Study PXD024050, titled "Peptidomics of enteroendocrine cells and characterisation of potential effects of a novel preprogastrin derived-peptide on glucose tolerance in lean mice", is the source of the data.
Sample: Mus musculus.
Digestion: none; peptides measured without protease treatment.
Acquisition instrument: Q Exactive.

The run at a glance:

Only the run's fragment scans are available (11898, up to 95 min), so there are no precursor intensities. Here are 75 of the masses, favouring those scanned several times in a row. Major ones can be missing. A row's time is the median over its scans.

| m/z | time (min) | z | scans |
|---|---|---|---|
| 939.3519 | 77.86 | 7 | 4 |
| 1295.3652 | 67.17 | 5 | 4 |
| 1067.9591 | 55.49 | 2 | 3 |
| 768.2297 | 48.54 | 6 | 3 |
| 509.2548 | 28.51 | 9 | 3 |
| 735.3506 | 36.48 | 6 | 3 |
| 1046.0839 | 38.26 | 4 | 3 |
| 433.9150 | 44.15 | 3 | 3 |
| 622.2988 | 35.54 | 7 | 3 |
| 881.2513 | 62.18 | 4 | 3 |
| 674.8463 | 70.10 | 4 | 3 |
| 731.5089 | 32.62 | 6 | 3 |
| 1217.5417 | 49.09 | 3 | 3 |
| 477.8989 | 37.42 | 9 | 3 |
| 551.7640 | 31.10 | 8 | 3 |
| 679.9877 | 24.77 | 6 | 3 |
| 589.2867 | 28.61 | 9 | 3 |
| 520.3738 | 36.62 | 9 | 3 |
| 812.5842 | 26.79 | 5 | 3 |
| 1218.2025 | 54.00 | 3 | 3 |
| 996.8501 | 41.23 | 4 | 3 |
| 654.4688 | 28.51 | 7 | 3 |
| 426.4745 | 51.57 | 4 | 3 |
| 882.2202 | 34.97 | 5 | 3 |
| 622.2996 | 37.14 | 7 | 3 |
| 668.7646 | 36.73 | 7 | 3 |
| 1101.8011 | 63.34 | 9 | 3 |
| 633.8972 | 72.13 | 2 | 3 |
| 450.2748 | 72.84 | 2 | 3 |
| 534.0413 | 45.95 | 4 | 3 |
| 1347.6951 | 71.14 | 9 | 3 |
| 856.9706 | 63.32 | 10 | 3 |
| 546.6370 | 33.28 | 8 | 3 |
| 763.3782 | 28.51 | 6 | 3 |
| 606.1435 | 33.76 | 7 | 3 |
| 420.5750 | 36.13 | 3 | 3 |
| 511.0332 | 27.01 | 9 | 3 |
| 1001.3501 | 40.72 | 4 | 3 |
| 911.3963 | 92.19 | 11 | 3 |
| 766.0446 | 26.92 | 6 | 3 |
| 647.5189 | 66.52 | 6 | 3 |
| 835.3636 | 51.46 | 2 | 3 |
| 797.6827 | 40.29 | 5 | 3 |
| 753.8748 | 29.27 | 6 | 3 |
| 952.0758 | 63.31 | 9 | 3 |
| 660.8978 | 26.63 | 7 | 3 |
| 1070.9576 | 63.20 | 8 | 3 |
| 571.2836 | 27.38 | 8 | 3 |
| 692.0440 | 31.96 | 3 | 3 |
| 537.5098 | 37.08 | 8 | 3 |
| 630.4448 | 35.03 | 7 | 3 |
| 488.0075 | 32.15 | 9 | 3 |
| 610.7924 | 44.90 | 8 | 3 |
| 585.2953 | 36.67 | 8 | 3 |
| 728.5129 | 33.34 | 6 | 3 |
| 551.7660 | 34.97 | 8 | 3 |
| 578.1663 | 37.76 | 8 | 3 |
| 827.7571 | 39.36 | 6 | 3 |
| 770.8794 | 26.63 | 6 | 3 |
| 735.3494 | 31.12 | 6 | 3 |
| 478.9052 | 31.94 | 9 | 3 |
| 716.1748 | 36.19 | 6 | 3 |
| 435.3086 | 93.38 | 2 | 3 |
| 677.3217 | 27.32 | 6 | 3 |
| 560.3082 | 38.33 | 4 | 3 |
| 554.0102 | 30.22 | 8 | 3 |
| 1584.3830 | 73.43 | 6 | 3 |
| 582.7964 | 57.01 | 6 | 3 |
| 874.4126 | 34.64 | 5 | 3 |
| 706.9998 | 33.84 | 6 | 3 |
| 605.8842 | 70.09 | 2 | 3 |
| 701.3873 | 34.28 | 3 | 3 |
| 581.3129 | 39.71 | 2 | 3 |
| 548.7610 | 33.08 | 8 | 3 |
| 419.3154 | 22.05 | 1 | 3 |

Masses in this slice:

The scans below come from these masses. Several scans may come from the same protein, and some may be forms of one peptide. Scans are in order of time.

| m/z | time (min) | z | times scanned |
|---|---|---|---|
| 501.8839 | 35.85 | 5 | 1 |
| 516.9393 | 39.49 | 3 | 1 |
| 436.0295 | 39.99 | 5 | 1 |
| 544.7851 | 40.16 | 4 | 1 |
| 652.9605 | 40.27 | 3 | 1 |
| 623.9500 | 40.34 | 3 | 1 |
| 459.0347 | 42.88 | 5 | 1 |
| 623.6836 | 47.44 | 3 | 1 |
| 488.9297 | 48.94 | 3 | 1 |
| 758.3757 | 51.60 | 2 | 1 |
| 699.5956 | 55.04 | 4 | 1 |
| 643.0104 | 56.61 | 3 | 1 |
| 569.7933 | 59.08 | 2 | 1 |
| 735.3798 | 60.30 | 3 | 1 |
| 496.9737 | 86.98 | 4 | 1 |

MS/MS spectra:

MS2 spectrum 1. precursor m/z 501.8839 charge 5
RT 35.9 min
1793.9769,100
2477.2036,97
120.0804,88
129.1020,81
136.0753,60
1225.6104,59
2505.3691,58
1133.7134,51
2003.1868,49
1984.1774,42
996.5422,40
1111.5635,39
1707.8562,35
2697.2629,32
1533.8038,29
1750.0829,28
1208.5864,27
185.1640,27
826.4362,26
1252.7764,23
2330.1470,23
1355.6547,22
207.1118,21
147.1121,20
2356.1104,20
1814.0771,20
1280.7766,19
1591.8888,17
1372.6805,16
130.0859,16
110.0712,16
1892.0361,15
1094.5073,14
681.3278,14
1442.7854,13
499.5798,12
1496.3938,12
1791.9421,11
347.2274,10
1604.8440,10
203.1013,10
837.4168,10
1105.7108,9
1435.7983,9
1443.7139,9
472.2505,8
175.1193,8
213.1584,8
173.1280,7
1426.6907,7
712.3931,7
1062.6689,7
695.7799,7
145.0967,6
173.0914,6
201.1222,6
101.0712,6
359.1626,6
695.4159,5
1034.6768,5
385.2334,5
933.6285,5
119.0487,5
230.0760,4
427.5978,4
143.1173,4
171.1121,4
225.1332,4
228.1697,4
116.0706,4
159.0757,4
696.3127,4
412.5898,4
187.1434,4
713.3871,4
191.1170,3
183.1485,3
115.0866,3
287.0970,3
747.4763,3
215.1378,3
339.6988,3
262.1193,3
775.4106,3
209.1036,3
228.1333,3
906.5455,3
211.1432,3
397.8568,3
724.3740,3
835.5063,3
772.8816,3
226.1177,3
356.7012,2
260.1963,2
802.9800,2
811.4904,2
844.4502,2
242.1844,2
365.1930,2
Top hit: VKAHGKKVITAFNDGLNHLDSLK
Reliability: 0.99
Other candidates: none close
Identified fragments: b17 1793.9769, imm(F) 120.0804, y1-H2O 129.1020, y11 1225.6104, precursor 2505.3691, b11 1133.7134, y9 996.5422, y10 1111.5635, y11-NH3 1208.5864, y7 826.4362, a12 1252.7764, y12-NH3 1355.6547, y1 147.1121, b12 1280.7766, y12 1372.6805, y1-NH3 130.0859, imm(H) 110.0712, y3 347.2274, a11 1105.7108, y13 1443.7139, y13-NH3 1426.6907, y6 712.3931, b10 1062.6689, a10 1034.6768, b12^3+ 427.5978, b2 228.1697, internal NDG 287.0970, b2-NH3 211.1432, y14^2+ 772.8816, y6^2+ 356.7012, y2 260.1963, y2-H2O 242.1844, internal LNH 365.1930

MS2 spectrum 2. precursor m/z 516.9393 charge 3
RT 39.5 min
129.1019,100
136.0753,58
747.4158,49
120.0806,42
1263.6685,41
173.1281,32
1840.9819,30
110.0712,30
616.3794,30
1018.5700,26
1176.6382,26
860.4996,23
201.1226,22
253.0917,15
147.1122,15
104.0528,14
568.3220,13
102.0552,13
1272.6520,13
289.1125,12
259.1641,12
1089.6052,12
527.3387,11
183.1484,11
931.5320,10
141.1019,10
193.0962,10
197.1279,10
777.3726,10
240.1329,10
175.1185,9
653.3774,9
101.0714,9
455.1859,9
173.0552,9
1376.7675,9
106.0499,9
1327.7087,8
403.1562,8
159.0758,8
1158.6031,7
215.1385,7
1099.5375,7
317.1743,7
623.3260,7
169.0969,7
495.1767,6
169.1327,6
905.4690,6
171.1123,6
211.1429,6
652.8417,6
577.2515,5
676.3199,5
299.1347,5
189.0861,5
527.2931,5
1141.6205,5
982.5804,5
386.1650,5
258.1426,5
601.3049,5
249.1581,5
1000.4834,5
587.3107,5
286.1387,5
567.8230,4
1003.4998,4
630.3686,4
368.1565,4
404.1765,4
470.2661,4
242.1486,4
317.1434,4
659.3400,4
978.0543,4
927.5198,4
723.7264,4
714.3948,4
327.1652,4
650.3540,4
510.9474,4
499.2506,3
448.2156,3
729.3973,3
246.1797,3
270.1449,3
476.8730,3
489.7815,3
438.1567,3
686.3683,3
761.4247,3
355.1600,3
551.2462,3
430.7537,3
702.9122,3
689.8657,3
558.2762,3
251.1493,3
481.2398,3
Top hit: GDLSSASAIMGNAKVK
Reliability: 0.99
Other candidates: none close
Identified fragments: y1-H2O 129.1019, y7 747.4158, y13 1263.6685, y6 616.3794, y10 1018.5700, y12 1176.6382, y8 860.4996, y1 147.1122, imm(M) 104.0528, y11 1089.6052, y9 931.5320, b2 173.0552, a3 258.1426, b3 286.1387, internal SASA 317.1434, y2 246.1797, b4-H2O 355.1600, y8^2+ 430.7537

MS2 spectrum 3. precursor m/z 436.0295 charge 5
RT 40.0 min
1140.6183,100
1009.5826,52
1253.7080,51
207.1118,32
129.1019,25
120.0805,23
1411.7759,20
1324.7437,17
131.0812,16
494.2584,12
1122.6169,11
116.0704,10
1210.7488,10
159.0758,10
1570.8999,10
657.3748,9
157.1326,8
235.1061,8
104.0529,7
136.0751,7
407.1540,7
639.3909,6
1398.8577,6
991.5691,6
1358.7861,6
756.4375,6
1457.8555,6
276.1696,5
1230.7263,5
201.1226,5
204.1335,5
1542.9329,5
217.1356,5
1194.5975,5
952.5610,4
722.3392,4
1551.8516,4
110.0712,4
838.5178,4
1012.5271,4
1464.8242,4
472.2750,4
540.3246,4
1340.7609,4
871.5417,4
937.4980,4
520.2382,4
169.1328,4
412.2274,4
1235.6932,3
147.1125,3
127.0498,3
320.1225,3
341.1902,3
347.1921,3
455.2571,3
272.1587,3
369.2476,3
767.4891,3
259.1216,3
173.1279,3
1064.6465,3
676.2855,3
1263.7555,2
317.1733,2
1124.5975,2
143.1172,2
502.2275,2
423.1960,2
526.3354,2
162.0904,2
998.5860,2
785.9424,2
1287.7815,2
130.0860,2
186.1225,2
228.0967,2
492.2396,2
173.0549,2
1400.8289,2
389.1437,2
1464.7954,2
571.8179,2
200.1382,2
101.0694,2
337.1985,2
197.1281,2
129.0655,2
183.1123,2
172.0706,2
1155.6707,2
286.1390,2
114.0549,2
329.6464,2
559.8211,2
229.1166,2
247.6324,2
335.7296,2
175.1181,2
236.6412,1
Top hit: SFGDLSSASAIMGNAKVKAHGK
Reliability: 0.99
Other candidates: none close
Identified fragments: y11 1140.6183, y10 1009.5826, y12 1253.7080, a2 207.1118, y1-H2O 129.1019, imm(F) 120.0805, y14 1411.7759, y13 1324.7437, internal SA-CO 131.0812, internal SA 159.0758, b2 235.1061, imm(M) 104.0529, b4 407.1540, y6 639.3909, internal LS 201.1226, y2 204.1335, y9 952.5610, y16-H2O 1551.8516, imm(H) 110.0712, y8 838.5178, y5 540.3246, b5 520.2382, y4 412.2274, y1 147.1125, internal FGD 320.1225, y3 341.1902, internal SAI 272.1587, y7 767.4891, internal LS-CO 173.1279, b7-H2O 676.2855, b5-H2O 502.2275, y1-NH3 130.0860, y2-H2O 186.1225, a5 492.2396, internal GD 173.0549, b4-H2O 389.1437, y15-H2O 1464.7954, internal AK 200.1382, y10^3+ 337.1985, internal LS-H2O 183.1123, internal GN 172.0706, internal GDL 286.1390, internal DL 229.1166

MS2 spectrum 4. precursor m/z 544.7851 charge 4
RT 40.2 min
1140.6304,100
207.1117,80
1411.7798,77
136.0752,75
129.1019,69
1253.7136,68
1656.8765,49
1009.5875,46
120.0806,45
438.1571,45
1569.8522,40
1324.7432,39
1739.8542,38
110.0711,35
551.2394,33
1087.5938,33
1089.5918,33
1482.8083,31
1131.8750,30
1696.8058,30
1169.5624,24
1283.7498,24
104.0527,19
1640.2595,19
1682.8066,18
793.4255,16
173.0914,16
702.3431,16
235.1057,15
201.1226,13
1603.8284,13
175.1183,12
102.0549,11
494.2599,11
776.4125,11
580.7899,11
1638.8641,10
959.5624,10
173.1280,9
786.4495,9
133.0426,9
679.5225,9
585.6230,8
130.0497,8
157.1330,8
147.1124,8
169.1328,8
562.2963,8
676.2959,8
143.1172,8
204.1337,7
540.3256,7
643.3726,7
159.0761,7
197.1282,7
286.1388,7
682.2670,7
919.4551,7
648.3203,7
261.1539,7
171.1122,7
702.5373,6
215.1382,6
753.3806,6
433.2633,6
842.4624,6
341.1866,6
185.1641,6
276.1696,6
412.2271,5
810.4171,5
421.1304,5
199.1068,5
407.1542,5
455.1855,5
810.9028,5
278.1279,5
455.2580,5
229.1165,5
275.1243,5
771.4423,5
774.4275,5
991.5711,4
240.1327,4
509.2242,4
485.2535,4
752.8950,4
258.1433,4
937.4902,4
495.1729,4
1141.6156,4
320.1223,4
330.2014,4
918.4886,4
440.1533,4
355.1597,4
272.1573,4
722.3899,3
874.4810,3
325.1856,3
Same neutral mass as scan 3, in a different charge state and at about the same time. Shared peaks include that scan's y3, y4, y5, y10, y11, y12, y13 and y14.
Top hit: SFGDLSSASAIMGNAKVKAHGK
Reliability: 0.99
Other candidates: none close
Identified fragments: y11 1140.6304, a2 207.1117, y14 1411.7798, y1-H2O 129.1019, y12 1253.7136, y17 1656.8765, y10 1009.5875, imm(F) 120.0806, y16 1569.8522, y13 1324.7432, imm(H) 110.0711, y15 1482.8083, imm(M) 104.0527, b2 235.1057, internal LS 201.1226, y16-H2O^2+ 776.4125, y17-H2O 1638.8641, internal LS-CO 173.1280, y1 147.1124, y11-NH3^2+ 562.2963, b7-H2O 676.2959, y2 204.1337, y5 540.3256, internal SA 159.0761, internal GDL 286.1388, y3 341.1866, y4 412.2271, b4 407.1542, internal DL 229.1165, internal FGD 320.1223, internal SAI 272.1573

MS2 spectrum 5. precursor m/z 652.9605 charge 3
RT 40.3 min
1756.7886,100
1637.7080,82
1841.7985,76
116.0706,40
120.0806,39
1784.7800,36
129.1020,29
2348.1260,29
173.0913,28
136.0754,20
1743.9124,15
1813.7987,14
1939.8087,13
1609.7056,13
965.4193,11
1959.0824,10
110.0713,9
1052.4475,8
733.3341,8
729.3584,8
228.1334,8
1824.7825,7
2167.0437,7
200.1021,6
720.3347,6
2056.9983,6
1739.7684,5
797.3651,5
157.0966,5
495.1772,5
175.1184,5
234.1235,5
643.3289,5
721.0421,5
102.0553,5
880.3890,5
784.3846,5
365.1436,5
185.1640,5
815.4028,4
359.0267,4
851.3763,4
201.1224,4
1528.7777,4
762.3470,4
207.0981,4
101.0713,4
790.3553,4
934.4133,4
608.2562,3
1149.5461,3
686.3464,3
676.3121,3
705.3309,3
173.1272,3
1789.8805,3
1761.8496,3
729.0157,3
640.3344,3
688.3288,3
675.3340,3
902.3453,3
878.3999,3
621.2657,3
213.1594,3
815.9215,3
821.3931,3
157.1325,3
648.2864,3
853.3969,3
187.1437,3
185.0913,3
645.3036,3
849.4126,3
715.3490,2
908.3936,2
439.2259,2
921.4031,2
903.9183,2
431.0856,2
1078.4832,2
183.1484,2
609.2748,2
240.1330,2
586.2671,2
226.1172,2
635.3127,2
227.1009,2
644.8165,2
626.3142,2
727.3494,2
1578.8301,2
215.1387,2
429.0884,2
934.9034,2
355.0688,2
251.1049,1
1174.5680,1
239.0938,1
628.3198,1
Top hit: SGRGGNFGFGDSRGGGGNFGP
Reliability: 0.99
Other candidates: none close
Identified fragments: a19 1756.7886, b18 1637.7080, b20 1841.7985, y1 116.0706, imm(F) 120.0806, b19 1784.7800, y2 173.0913, a20 1813.7987, a18 1609.7056, b11 1052.4475, b8 733.3341, b20-NH3 1824.7825, b7 676.3121, b20^2+ 921.4031

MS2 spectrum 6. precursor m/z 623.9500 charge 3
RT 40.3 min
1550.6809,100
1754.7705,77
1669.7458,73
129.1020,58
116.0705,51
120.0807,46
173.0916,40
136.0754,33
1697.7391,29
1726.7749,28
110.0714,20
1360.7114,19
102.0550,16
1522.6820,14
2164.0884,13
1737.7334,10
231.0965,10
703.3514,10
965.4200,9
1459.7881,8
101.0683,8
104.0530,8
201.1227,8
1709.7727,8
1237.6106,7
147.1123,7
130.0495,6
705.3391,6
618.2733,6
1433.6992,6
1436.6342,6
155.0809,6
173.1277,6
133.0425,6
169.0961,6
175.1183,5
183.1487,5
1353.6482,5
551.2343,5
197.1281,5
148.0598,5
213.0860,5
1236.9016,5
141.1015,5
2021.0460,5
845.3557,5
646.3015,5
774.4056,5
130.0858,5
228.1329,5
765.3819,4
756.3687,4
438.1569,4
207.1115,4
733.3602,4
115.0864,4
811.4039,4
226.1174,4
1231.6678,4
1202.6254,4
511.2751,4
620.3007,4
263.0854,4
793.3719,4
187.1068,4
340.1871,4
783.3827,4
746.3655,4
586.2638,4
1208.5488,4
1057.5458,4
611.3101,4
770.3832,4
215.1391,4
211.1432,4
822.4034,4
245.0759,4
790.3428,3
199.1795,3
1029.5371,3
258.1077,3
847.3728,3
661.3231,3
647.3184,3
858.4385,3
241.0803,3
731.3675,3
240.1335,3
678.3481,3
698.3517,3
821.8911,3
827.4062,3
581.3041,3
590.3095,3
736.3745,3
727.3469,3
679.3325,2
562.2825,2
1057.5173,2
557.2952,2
Against scan 5, the neutral mass is about 87.03 Da lighter. The peaks in common include scan 5's y1 and y2. Moved by the same mass: that scan's b8 to 646.3015 (b7 here), b11 to 965.4200 (b10 here), b18 to 1550.6809 (b17 here), b19 to 1697.7391 (b18 here), b20 to 1754.7705 (b19 here).
Top hit: GRGGNFGFGDSRGGGGNFGP
Reliability: 0.90
Other candidates: none close
Identified fragments: b17 1550.6809, b19 1754.7705, a18 1669.7458, y1 116.0705, imm(F) 120.0807, y2 173.0916, b18 1697.7391, a19 1726.7749, a17 1522.6820, b19-NH3 1737.7334, b10 965.4200, precursor-NH3^3+ 618.2733, b16 1436.6342, y2-H2O 155.0809, b7 646.3015, a8 765.3819, b8 793.3719, b12 1208.5488

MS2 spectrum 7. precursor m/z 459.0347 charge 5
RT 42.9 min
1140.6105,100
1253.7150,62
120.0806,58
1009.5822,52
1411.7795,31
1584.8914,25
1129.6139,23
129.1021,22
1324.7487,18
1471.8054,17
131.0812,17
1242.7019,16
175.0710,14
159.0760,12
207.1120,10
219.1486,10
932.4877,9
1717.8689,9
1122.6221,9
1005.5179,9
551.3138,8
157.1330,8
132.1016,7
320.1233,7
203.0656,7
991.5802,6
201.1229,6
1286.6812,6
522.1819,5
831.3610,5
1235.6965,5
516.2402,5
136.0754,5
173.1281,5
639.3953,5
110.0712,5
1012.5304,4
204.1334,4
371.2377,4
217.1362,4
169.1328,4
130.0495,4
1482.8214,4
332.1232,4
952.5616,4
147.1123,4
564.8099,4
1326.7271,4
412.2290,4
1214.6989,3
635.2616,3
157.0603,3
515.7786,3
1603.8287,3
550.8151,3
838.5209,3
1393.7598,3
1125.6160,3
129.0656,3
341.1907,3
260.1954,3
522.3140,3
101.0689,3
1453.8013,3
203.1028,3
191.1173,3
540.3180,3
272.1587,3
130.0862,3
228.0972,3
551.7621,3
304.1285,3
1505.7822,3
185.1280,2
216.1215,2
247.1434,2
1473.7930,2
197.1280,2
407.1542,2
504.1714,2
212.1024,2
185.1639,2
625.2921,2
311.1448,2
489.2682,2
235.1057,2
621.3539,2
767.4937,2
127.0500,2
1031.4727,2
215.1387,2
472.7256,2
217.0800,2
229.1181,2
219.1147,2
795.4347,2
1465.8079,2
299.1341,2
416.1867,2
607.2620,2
Relative to scan 4, the neutral mass is about 115.03 Da heavier. Shared peaks include that scan's y4, y5, y10, y11, y12, y13, y14 and y15. Shifted by that mass: that scan's b4 to 522.1819 (b5 here).
Top hit: DSFGDLSSASAIMGNAKVKAHGK
Reliability: 0.99
Other candidates: none close
Identified fragments: y11 1140.6105, y12 1253.7150, imm(F) 120.0806, y10 1009.5822, y14 1411.7795, y1-H2O 129.1021, y13 1324.7487, internal SA-CO 131.0812, a2 175.0710, internal SA 159.0760, internal SF-CO 207.1120, internal AI-CO 157.1330, internal FGD 320.1233, b2 203.0656, internal LS 201.1229, b5 522.1819, internal LS-CO 173.1281, y6 639.3953, imm(H) 110.0712, y2 204.1334, y15 1482.8214, b3-H2O 332.1232, y9 952.5616, y1 147.1123, y4 412.2290, b6 635.2616, y8 838.5209, y14-H2O 1393.7598, y3 341.1907, y5 540.3180, internal SAI 272.1587, y1-NH3 130.0862, internal AI 185.1280, b4 407.1542, b5-H2O 504.1714, internal SF 235.1057, y7 767.4937, internal DL 229.1181, y15-NH3 1465.8079

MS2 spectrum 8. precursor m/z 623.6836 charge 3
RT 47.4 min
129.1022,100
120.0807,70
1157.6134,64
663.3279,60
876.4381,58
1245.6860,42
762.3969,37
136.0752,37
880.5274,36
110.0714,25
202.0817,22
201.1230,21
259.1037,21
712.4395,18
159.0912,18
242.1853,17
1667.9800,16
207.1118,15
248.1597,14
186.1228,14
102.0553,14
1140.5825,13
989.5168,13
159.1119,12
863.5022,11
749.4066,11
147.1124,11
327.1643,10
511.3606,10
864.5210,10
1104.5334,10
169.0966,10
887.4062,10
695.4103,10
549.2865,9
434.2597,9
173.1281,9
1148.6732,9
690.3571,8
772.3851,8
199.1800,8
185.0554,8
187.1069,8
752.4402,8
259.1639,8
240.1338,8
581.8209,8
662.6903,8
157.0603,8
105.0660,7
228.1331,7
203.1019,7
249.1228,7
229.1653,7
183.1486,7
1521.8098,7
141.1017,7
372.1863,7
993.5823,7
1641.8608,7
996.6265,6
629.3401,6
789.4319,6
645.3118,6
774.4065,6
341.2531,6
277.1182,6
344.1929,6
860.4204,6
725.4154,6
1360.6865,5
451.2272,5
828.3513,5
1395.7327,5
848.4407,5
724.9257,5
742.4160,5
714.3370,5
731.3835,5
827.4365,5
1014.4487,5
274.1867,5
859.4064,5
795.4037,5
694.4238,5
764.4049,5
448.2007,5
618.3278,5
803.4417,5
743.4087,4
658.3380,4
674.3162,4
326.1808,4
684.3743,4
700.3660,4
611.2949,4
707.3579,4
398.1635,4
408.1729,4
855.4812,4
Top hit: SNGILKVPAINVNDSVTK
Reliability: 0.99
Other candidates: none close
Identified fragments: y1-H2O 129.1022, y11 1157.6134, y6 663.3279, y8 876.4381, y7 762.3969, b9 880.5274, b2 202.0817, b3 259.1037, b7 712.4395, y2 248.1597, y11-NH3 1140.5825, y9 989.5168, b9-NH3 863.5022, y1 147.1124, b7-NH3 695.4103, y5 549.2865, y4 434.2597, b2-NH3 185.0554, b4 372.1863, y6-H2O 645.3118, internal LKV 341.2531, a4 344.1929, y8-NH3 859.4064, b7-H2O 694.4238, y13-NH3^2+ 684.3743

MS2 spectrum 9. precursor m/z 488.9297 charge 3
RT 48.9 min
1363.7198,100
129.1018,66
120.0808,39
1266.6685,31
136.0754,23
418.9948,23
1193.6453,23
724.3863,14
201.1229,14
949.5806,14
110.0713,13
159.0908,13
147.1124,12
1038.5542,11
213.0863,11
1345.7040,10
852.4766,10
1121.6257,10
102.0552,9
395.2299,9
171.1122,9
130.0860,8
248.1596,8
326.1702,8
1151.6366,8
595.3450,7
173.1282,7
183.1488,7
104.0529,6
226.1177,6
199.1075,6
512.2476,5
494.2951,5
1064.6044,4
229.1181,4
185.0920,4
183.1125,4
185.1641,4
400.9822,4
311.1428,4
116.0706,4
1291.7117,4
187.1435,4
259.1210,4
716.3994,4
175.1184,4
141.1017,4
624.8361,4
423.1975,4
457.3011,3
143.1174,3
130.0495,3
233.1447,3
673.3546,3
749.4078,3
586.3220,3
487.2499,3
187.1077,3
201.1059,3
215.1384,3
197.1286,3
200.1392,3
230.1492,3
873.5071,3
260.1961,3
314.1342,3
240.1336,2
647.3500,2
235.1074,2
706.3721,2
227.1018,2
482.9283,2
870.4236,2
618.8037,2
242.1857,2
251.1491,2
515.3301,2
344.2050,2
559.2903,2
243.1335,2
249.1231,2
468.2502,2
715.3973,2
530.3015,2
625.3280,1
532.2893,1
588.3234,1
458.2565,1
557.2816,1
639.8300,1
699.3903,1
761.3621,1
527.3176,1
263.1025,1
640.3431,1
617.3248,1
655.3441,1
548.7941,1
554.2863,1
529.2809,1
Top hit: TPDLWKETVFTK
Reliability: 0.99
Other candidates: none close
Identified fragments: y11 1363.7198, y1-H2O 129.1018, imm(F) 120.0808, y10 1266.6685, y6 724.3863, internal TV 201.1229, imm(W) 159.0908, y1 147.1124, y8 1038.5542, internal PD 213.0863, y11-H2O 1345.7040, y7 852.4766, imm(E) 102.0552, y3 395.2299, a2 171.1122, y1-NH3 130.0860, y2 248.1596, internal PDL 326.1702, y9 1151.6366, y5 595.3450, internal TV-CO 173.1282, b2 199.1075, internal PDLW 512.2476, y4 494.2951, internal DL 229.1181, internal PD-CO 185.0920, internal TV-H2O 183.1125, y2-NH3^2+ 116.0706, y10-H2O^2+ 624.8361, y11-H2O^2+ 673.3546, y2-H2O 230.1492, b3 314.1342, y6-H2O 706.3721, precursor-H2O^3+ 482.9283, b7 870.4236, internal FT 249.1231, y10-NH3^2+ 625.3280, internal KETV 458.2565, internal PDLWK 640.3431

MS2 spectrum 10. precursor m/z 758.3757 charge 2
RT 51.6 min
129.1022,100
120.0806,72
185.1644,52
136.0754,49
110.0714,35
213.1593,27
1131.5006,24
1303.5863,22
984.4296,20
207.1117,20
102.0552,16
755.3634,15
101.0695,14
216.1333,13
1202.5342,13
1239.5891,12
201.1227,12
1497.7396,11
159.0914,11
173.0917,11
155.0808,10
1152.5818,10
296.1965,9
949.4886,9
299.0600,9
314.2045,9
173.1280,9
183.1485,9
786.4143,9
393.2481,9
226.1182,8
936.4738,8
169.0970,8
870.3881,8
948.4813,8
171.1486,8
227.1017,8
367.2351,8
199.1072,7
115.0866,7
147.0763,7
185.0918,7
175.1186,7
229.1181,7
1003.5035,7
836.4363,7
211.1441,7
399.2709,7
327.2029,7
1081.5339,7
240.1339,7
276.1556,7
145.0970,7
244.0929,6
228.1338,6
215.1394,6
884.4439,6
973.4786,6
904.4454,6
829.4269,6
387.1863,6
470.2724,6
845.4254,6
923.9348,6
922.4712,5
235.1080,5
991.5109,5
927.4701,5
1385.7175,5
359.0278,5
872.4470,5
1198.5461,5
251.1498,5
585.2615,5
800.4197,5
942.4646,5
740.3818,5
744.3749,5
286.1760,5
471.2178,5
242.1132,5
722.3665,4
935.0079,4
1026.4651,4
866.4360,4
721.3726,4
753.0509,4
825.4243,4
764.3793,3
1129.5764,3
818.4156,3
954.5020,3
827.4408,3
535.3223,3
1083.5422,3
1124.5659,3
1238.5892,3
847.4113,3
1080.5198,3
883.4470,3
Top hit: VITAFNDGLNHLDS
Reliability: 0.99
Other candidates: none close
Identified fragments: imm(F) 120.0806, a2 185.1644, imm(H) 110.0714, b2 213.1593, y10 1131.5006, y12 1303.5863, y9 984.4296, y7 755.3634, y11 1202.5342, b3-H2O 296.1965, b3 314.2045, y8 870.3881, b4-H2O 367.2351, y5 585.2615, internal ITA 286.1760, y4 471.2178, b8 818.4156

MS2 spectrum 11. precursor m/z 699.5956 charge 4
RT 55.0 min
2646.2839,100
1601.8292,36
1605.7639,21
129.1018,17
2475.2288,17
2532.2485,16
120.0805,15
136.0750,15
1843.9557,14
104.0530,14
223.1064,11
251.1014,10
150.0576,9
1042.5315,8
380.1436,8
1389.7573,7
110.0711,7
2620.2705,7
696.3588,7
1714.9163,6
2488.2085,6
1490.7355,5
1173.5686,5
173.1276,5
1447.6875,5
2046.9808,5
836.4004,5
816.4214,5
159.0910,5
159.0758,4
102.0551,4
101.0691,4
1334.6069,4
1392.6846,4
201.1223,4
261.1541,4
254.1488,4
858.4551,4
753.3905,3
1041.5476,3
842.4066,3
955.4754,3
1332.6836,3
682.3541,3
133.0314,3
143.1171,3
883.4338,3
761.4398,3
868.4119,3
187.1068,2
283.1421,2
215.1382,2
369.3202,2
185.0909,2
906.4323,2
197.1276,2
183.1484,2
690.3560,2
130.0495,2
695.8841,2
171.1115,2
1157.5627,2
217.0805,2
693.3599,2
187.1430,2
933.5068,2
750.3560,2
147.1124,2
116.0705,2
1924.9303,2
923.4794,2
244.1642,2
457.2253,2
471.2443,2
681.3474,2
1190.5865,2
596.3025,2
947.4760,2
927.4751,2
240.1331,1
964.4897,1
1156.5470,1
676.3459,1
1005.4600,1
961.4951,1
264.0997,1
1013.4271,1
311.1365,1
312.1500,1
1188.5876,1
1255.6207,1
Top hit: ASLSELHC[+57.0215]DKLHVDPENFRLLGNM
Reliability: 0.90
Other candidates: none close
Identified fragments: b23 2646.2839, b14 1605.7639, b21 2475.2288, b22 2532.2485, imm(F) 120.0805, imm(M) 104.0530, y1 150.0576, imm(H) 110.0711, y22-NH3 2620.2705, b13 1490.7355, y10-NH3 1173.5686, internal SL-CO 173.1276, b2 159.0758, imm(E) 102.0551, internal SL 201.1223, b3-H2O 254.1488, internal LG-CO 143.1171, internal LG 171.1115, internal SE 217.0805, b19^3+ 750.3560, a3 244.1642, y10 1190.5865, y8-NH3 947.4760, y8 964.4897, y2 264.0997, b9 1013.4271

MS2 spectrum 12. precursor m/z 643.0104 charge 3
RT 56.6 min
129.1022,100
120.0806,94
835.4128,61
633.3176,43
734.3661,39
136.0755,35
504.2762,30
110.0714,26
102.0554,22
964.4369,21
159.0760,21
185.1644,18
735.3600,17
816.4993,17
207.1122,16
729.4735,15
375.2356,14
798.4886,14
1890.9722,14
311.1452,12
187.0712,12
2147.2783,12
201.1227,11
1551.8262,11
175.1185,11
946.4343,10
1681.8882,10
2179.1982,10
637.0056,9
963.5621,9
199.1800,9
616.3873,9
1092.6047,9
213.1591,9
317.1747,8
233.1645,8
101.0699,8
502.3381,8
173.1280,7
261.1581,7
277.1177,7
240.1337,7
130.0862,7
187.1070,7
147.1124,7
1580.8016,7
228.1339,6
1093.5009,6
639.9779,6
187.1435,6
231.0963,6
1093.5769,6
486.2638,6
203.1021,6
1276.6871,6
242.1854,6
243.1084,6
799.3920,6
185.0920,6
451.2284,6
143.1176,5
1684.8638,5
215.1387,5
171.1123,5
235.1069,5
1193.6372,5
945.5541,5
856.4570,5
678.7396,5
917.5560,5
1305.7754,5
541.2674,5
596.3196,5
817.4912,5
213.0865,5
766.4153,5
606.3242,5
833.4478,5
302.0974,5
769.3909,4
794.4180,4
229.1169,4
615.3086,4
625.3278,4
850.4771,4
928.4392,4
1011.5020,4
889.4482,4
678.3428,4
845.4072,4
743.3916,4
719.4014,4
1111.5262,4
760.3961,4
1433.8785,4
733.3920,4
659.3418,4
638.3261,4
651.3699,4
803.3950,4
Top hit: KLFIGGLSFETTEESLR
Reliability: 0.99
Other candidates: none close
Identified fragments: imm(F) 120.0806, y7 835.4128, y5 633.3176, y6 734.3661, y4 504.2762, imm(E) 102.0554, b8 816.4993, y3 375.2356, b8-H2O 798.4886, y1 175.1185, precursor-H2O^3+ 637.0056, b9 963.5621, b6 616.3873, b10 1092.6047, b4 502.3381, internal IGG 228.1339, y4-H2O 486.2638, b12-H2O 1276.6871, b2 242.1854, b9-H2O 945.5541, y5-H2O 615.3086, y9 1111.5262

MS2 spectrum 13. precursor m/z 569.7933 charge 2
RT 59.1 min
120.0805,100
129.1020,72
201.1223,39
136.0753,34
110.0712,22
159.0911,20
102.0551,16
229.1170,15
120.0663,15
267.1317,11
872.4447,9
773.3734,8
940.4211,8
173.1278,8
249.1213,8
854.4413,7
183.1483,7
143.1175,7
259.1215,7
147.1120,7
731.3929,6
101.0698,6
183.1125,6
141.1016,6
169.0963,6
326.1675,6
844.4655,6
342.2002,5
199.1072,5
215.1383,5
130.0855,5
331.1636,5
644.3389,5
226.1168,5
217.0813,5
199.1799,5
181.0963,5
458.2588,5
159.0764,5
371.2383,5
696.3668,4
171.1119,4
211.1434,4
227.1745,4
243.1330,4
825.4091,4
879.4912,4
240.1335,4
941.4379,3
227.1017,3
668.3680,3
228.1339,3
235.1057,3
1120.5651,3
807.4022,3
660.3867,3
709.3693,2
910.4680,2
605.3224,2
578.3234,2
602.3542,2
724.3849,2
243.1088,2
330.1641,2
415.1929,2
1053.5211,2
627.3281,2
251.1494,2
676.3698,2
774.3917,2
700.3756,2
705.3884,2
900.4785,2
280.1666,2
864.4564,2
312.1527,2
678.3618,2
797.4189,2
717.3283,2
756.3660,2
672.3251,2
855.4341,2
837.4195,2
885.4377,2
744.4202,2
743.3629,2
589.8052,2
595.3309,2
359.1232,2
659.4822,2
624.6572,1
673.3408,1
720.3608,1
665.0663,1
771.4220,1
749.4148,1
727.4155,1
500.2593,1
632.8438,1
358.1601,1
Top hit: DLWKETVFT
Reliability: 0.85
Other candidates: none close
Identified fragments: imm(F) 120.0805, a2 201.1223, imm(W) 159.0911, y1-H2O 102.0551, b2 229.1170, y1 120.0663, y2 267.1317, b7 872.4447, b6 773.3734, y2-H2O 249.1213, b7-H2O 854.4413, a5 644.3389, internal KETV 458.2588, y7 910.4680, y6 724.3849, internal ETV 330.1641, b3 415.1929, internal ETV-H2O 312.1527, b6-NH3 756.3660, b5 672.3251, b7-NH3 855.4341

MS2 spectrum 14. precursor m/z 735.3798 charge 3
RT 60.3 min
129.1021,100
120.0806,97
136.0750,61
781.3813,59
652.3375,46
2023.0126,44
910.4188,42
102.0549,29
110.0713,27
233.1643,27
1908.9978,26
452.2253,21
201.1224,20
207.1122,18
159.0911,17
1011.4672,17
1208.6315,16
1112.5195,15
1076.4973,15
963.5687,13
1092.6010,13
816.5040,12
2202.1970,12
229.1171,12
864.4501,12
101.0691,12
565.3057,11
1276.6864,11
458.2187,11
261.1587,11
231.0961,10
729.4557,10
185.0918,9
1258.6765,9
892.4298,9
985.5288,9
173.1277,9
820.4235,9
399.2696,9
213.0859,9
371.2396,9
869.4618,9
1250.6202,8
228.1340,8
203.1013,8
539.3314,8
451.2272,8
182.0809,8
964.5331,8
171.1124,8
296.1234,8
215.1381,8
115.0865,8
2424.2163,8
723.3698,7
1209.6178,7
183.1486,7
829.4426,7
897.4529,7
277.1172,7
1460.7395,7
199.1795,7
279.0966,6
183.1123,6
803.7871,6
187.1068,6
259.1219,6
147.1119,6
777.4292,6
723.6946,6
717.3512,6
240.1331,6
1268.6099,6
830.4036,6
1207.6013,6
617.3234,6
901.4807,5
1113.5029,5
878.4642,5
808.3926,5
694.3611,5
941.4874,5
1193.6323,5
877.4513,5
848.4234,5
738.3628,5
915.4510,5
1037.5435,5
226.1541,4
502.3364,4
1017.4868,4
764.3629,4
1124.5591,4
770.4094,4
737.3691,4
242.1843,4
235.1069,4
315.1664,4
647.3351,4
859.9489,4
Against scan 12, the neutral mass is about 277.11 Da heavier. The peaks in common include scan 12's b2, b4, b8, b9 and b10. Moved by the same mass: that scan's y1 to 452.2253 (y3 here), y3 to 652.3375 (y5 here), y4 to 781.3813 (y6 here), y5 to 910.4188 (y7 here), y6 to 1011.4672 (y8 here).
Top hit: KLFIGGLSFETTEESLRNY
Reliability: 0.99
Other candidates: none close
Identified fragments: imm(F) 120.0806, imm(Y) 136.0750, y6 781.3813, y5 652.3375, b18 2023.0126, y7 910.4188, imm(E) 102.0549, internal LF-CO 233.1643, b17 1908.9978, y3 452.2253, internal LS 201.1224, internal SF-CO 207.1122, y8 1011.4672, y9 1112.5195, b9 963.5687, b10 1092.6010, b8 816.5040, y4 565.3057, b12-H2O 1276.6864, internal LF 261.1587, internal ET 231.0961, b7 729.4557, internal TT-H2O 185.0918, internal LS-CO 173.1277, b15^2+ 820.4235, internal ET-H2O 213.0859, b3-H2O 371.2396, internal IGG 228.1340, internal TT 203.1013, y1 182.0809, internal IG 171.1124, y2 296.1234, internal FE 277.1172, y2-NH3 279.0966, internal LS-H2O 183.1123, b4 502.3364, y6-NH3 764.3629, b2 242.1843, internal SF 235.1069, internal GGLS 315.1664

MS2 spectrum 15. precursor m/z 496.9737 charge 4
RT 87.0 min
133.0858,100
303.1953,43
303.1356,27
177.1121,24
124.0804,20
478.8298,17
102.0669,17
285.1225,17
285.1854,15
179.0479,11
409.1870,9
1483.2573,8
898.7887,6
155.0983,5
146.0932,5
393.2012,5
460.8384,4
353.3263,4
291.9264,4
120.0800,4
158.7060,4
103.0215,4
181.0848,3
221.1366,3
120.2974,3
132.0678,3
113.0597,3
Top hit: not identified

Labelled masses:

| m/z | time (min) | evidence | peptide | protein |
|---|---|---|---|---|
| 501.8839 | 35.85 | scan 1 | VKAHGKKVITAFNDGLNHLDSLK | Hbb-bs |
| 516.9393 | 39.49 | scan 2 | GDLSSASAIMGNAKVK | Hbb-bs |
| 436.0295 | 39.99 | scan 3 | SFGDLSSASAIMGNAKVKAHGK | Hbb-bs |
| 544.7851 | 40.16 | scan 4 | SFGDLSSASAIMGNAKVKAHGK | Hbb-bs |
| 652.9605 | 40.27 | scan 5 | SGRGGNFGFGDSRGGGGNFGP | Hnrnpa2b1 |
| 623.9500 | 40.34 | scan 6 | GRGGNFGFGDSRGGGGNFGP | Hnrnpa2b1 |
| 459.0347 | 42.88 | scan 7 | DSFGDLSSASAIMGNAKVKAHGK | Hbb-bs |
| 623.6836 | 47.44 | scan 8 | SNGILKVPAINVNDSVTK | Ahcy |
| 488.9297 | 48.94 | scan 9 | TPDLWKETVFTK | Rps2 |
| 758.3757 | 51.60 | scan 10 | VITAFNDGLNHLDS | Hbb-bs |
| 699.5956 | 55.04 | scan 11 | ASLSELHC[+57.0215]DKLHVDPENFRLLGNM | Hbb-bs |
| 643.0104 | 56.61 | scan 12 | KLFIGGLSFETTEESLR | Hnrnpa2b1 |
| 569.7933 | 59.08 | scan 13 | DLWKETVFT | Rps2 |
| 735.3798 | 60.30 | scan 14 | KLFIGGLSFETTEESLRNY | Hnrnpa2b1 |
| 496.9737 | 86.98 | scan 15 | unassigned | - |

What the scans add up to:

- Scans 1, 2, 3, 4, 7, 10 and 11: 6 peptides of Beta-globin (Hbb-bs, A8DUK4). These scans cover residues 44-83 and 87-110 of its 147 residues.
- Scans 5, 6, 12 and 14: 4 peptides of Heterogeneous nuclear ribonucleoproteins A2/B1 (Hnrnpa2b1, O88569). These scans cover residues 22-40 and 201-221 of its 353 residues.
- Scans 9 and 13: 2 peptides of Small ribosomal subunit protein uS5 (Rps2, P25444). These scans cover residues 252-263 of its 293 residues.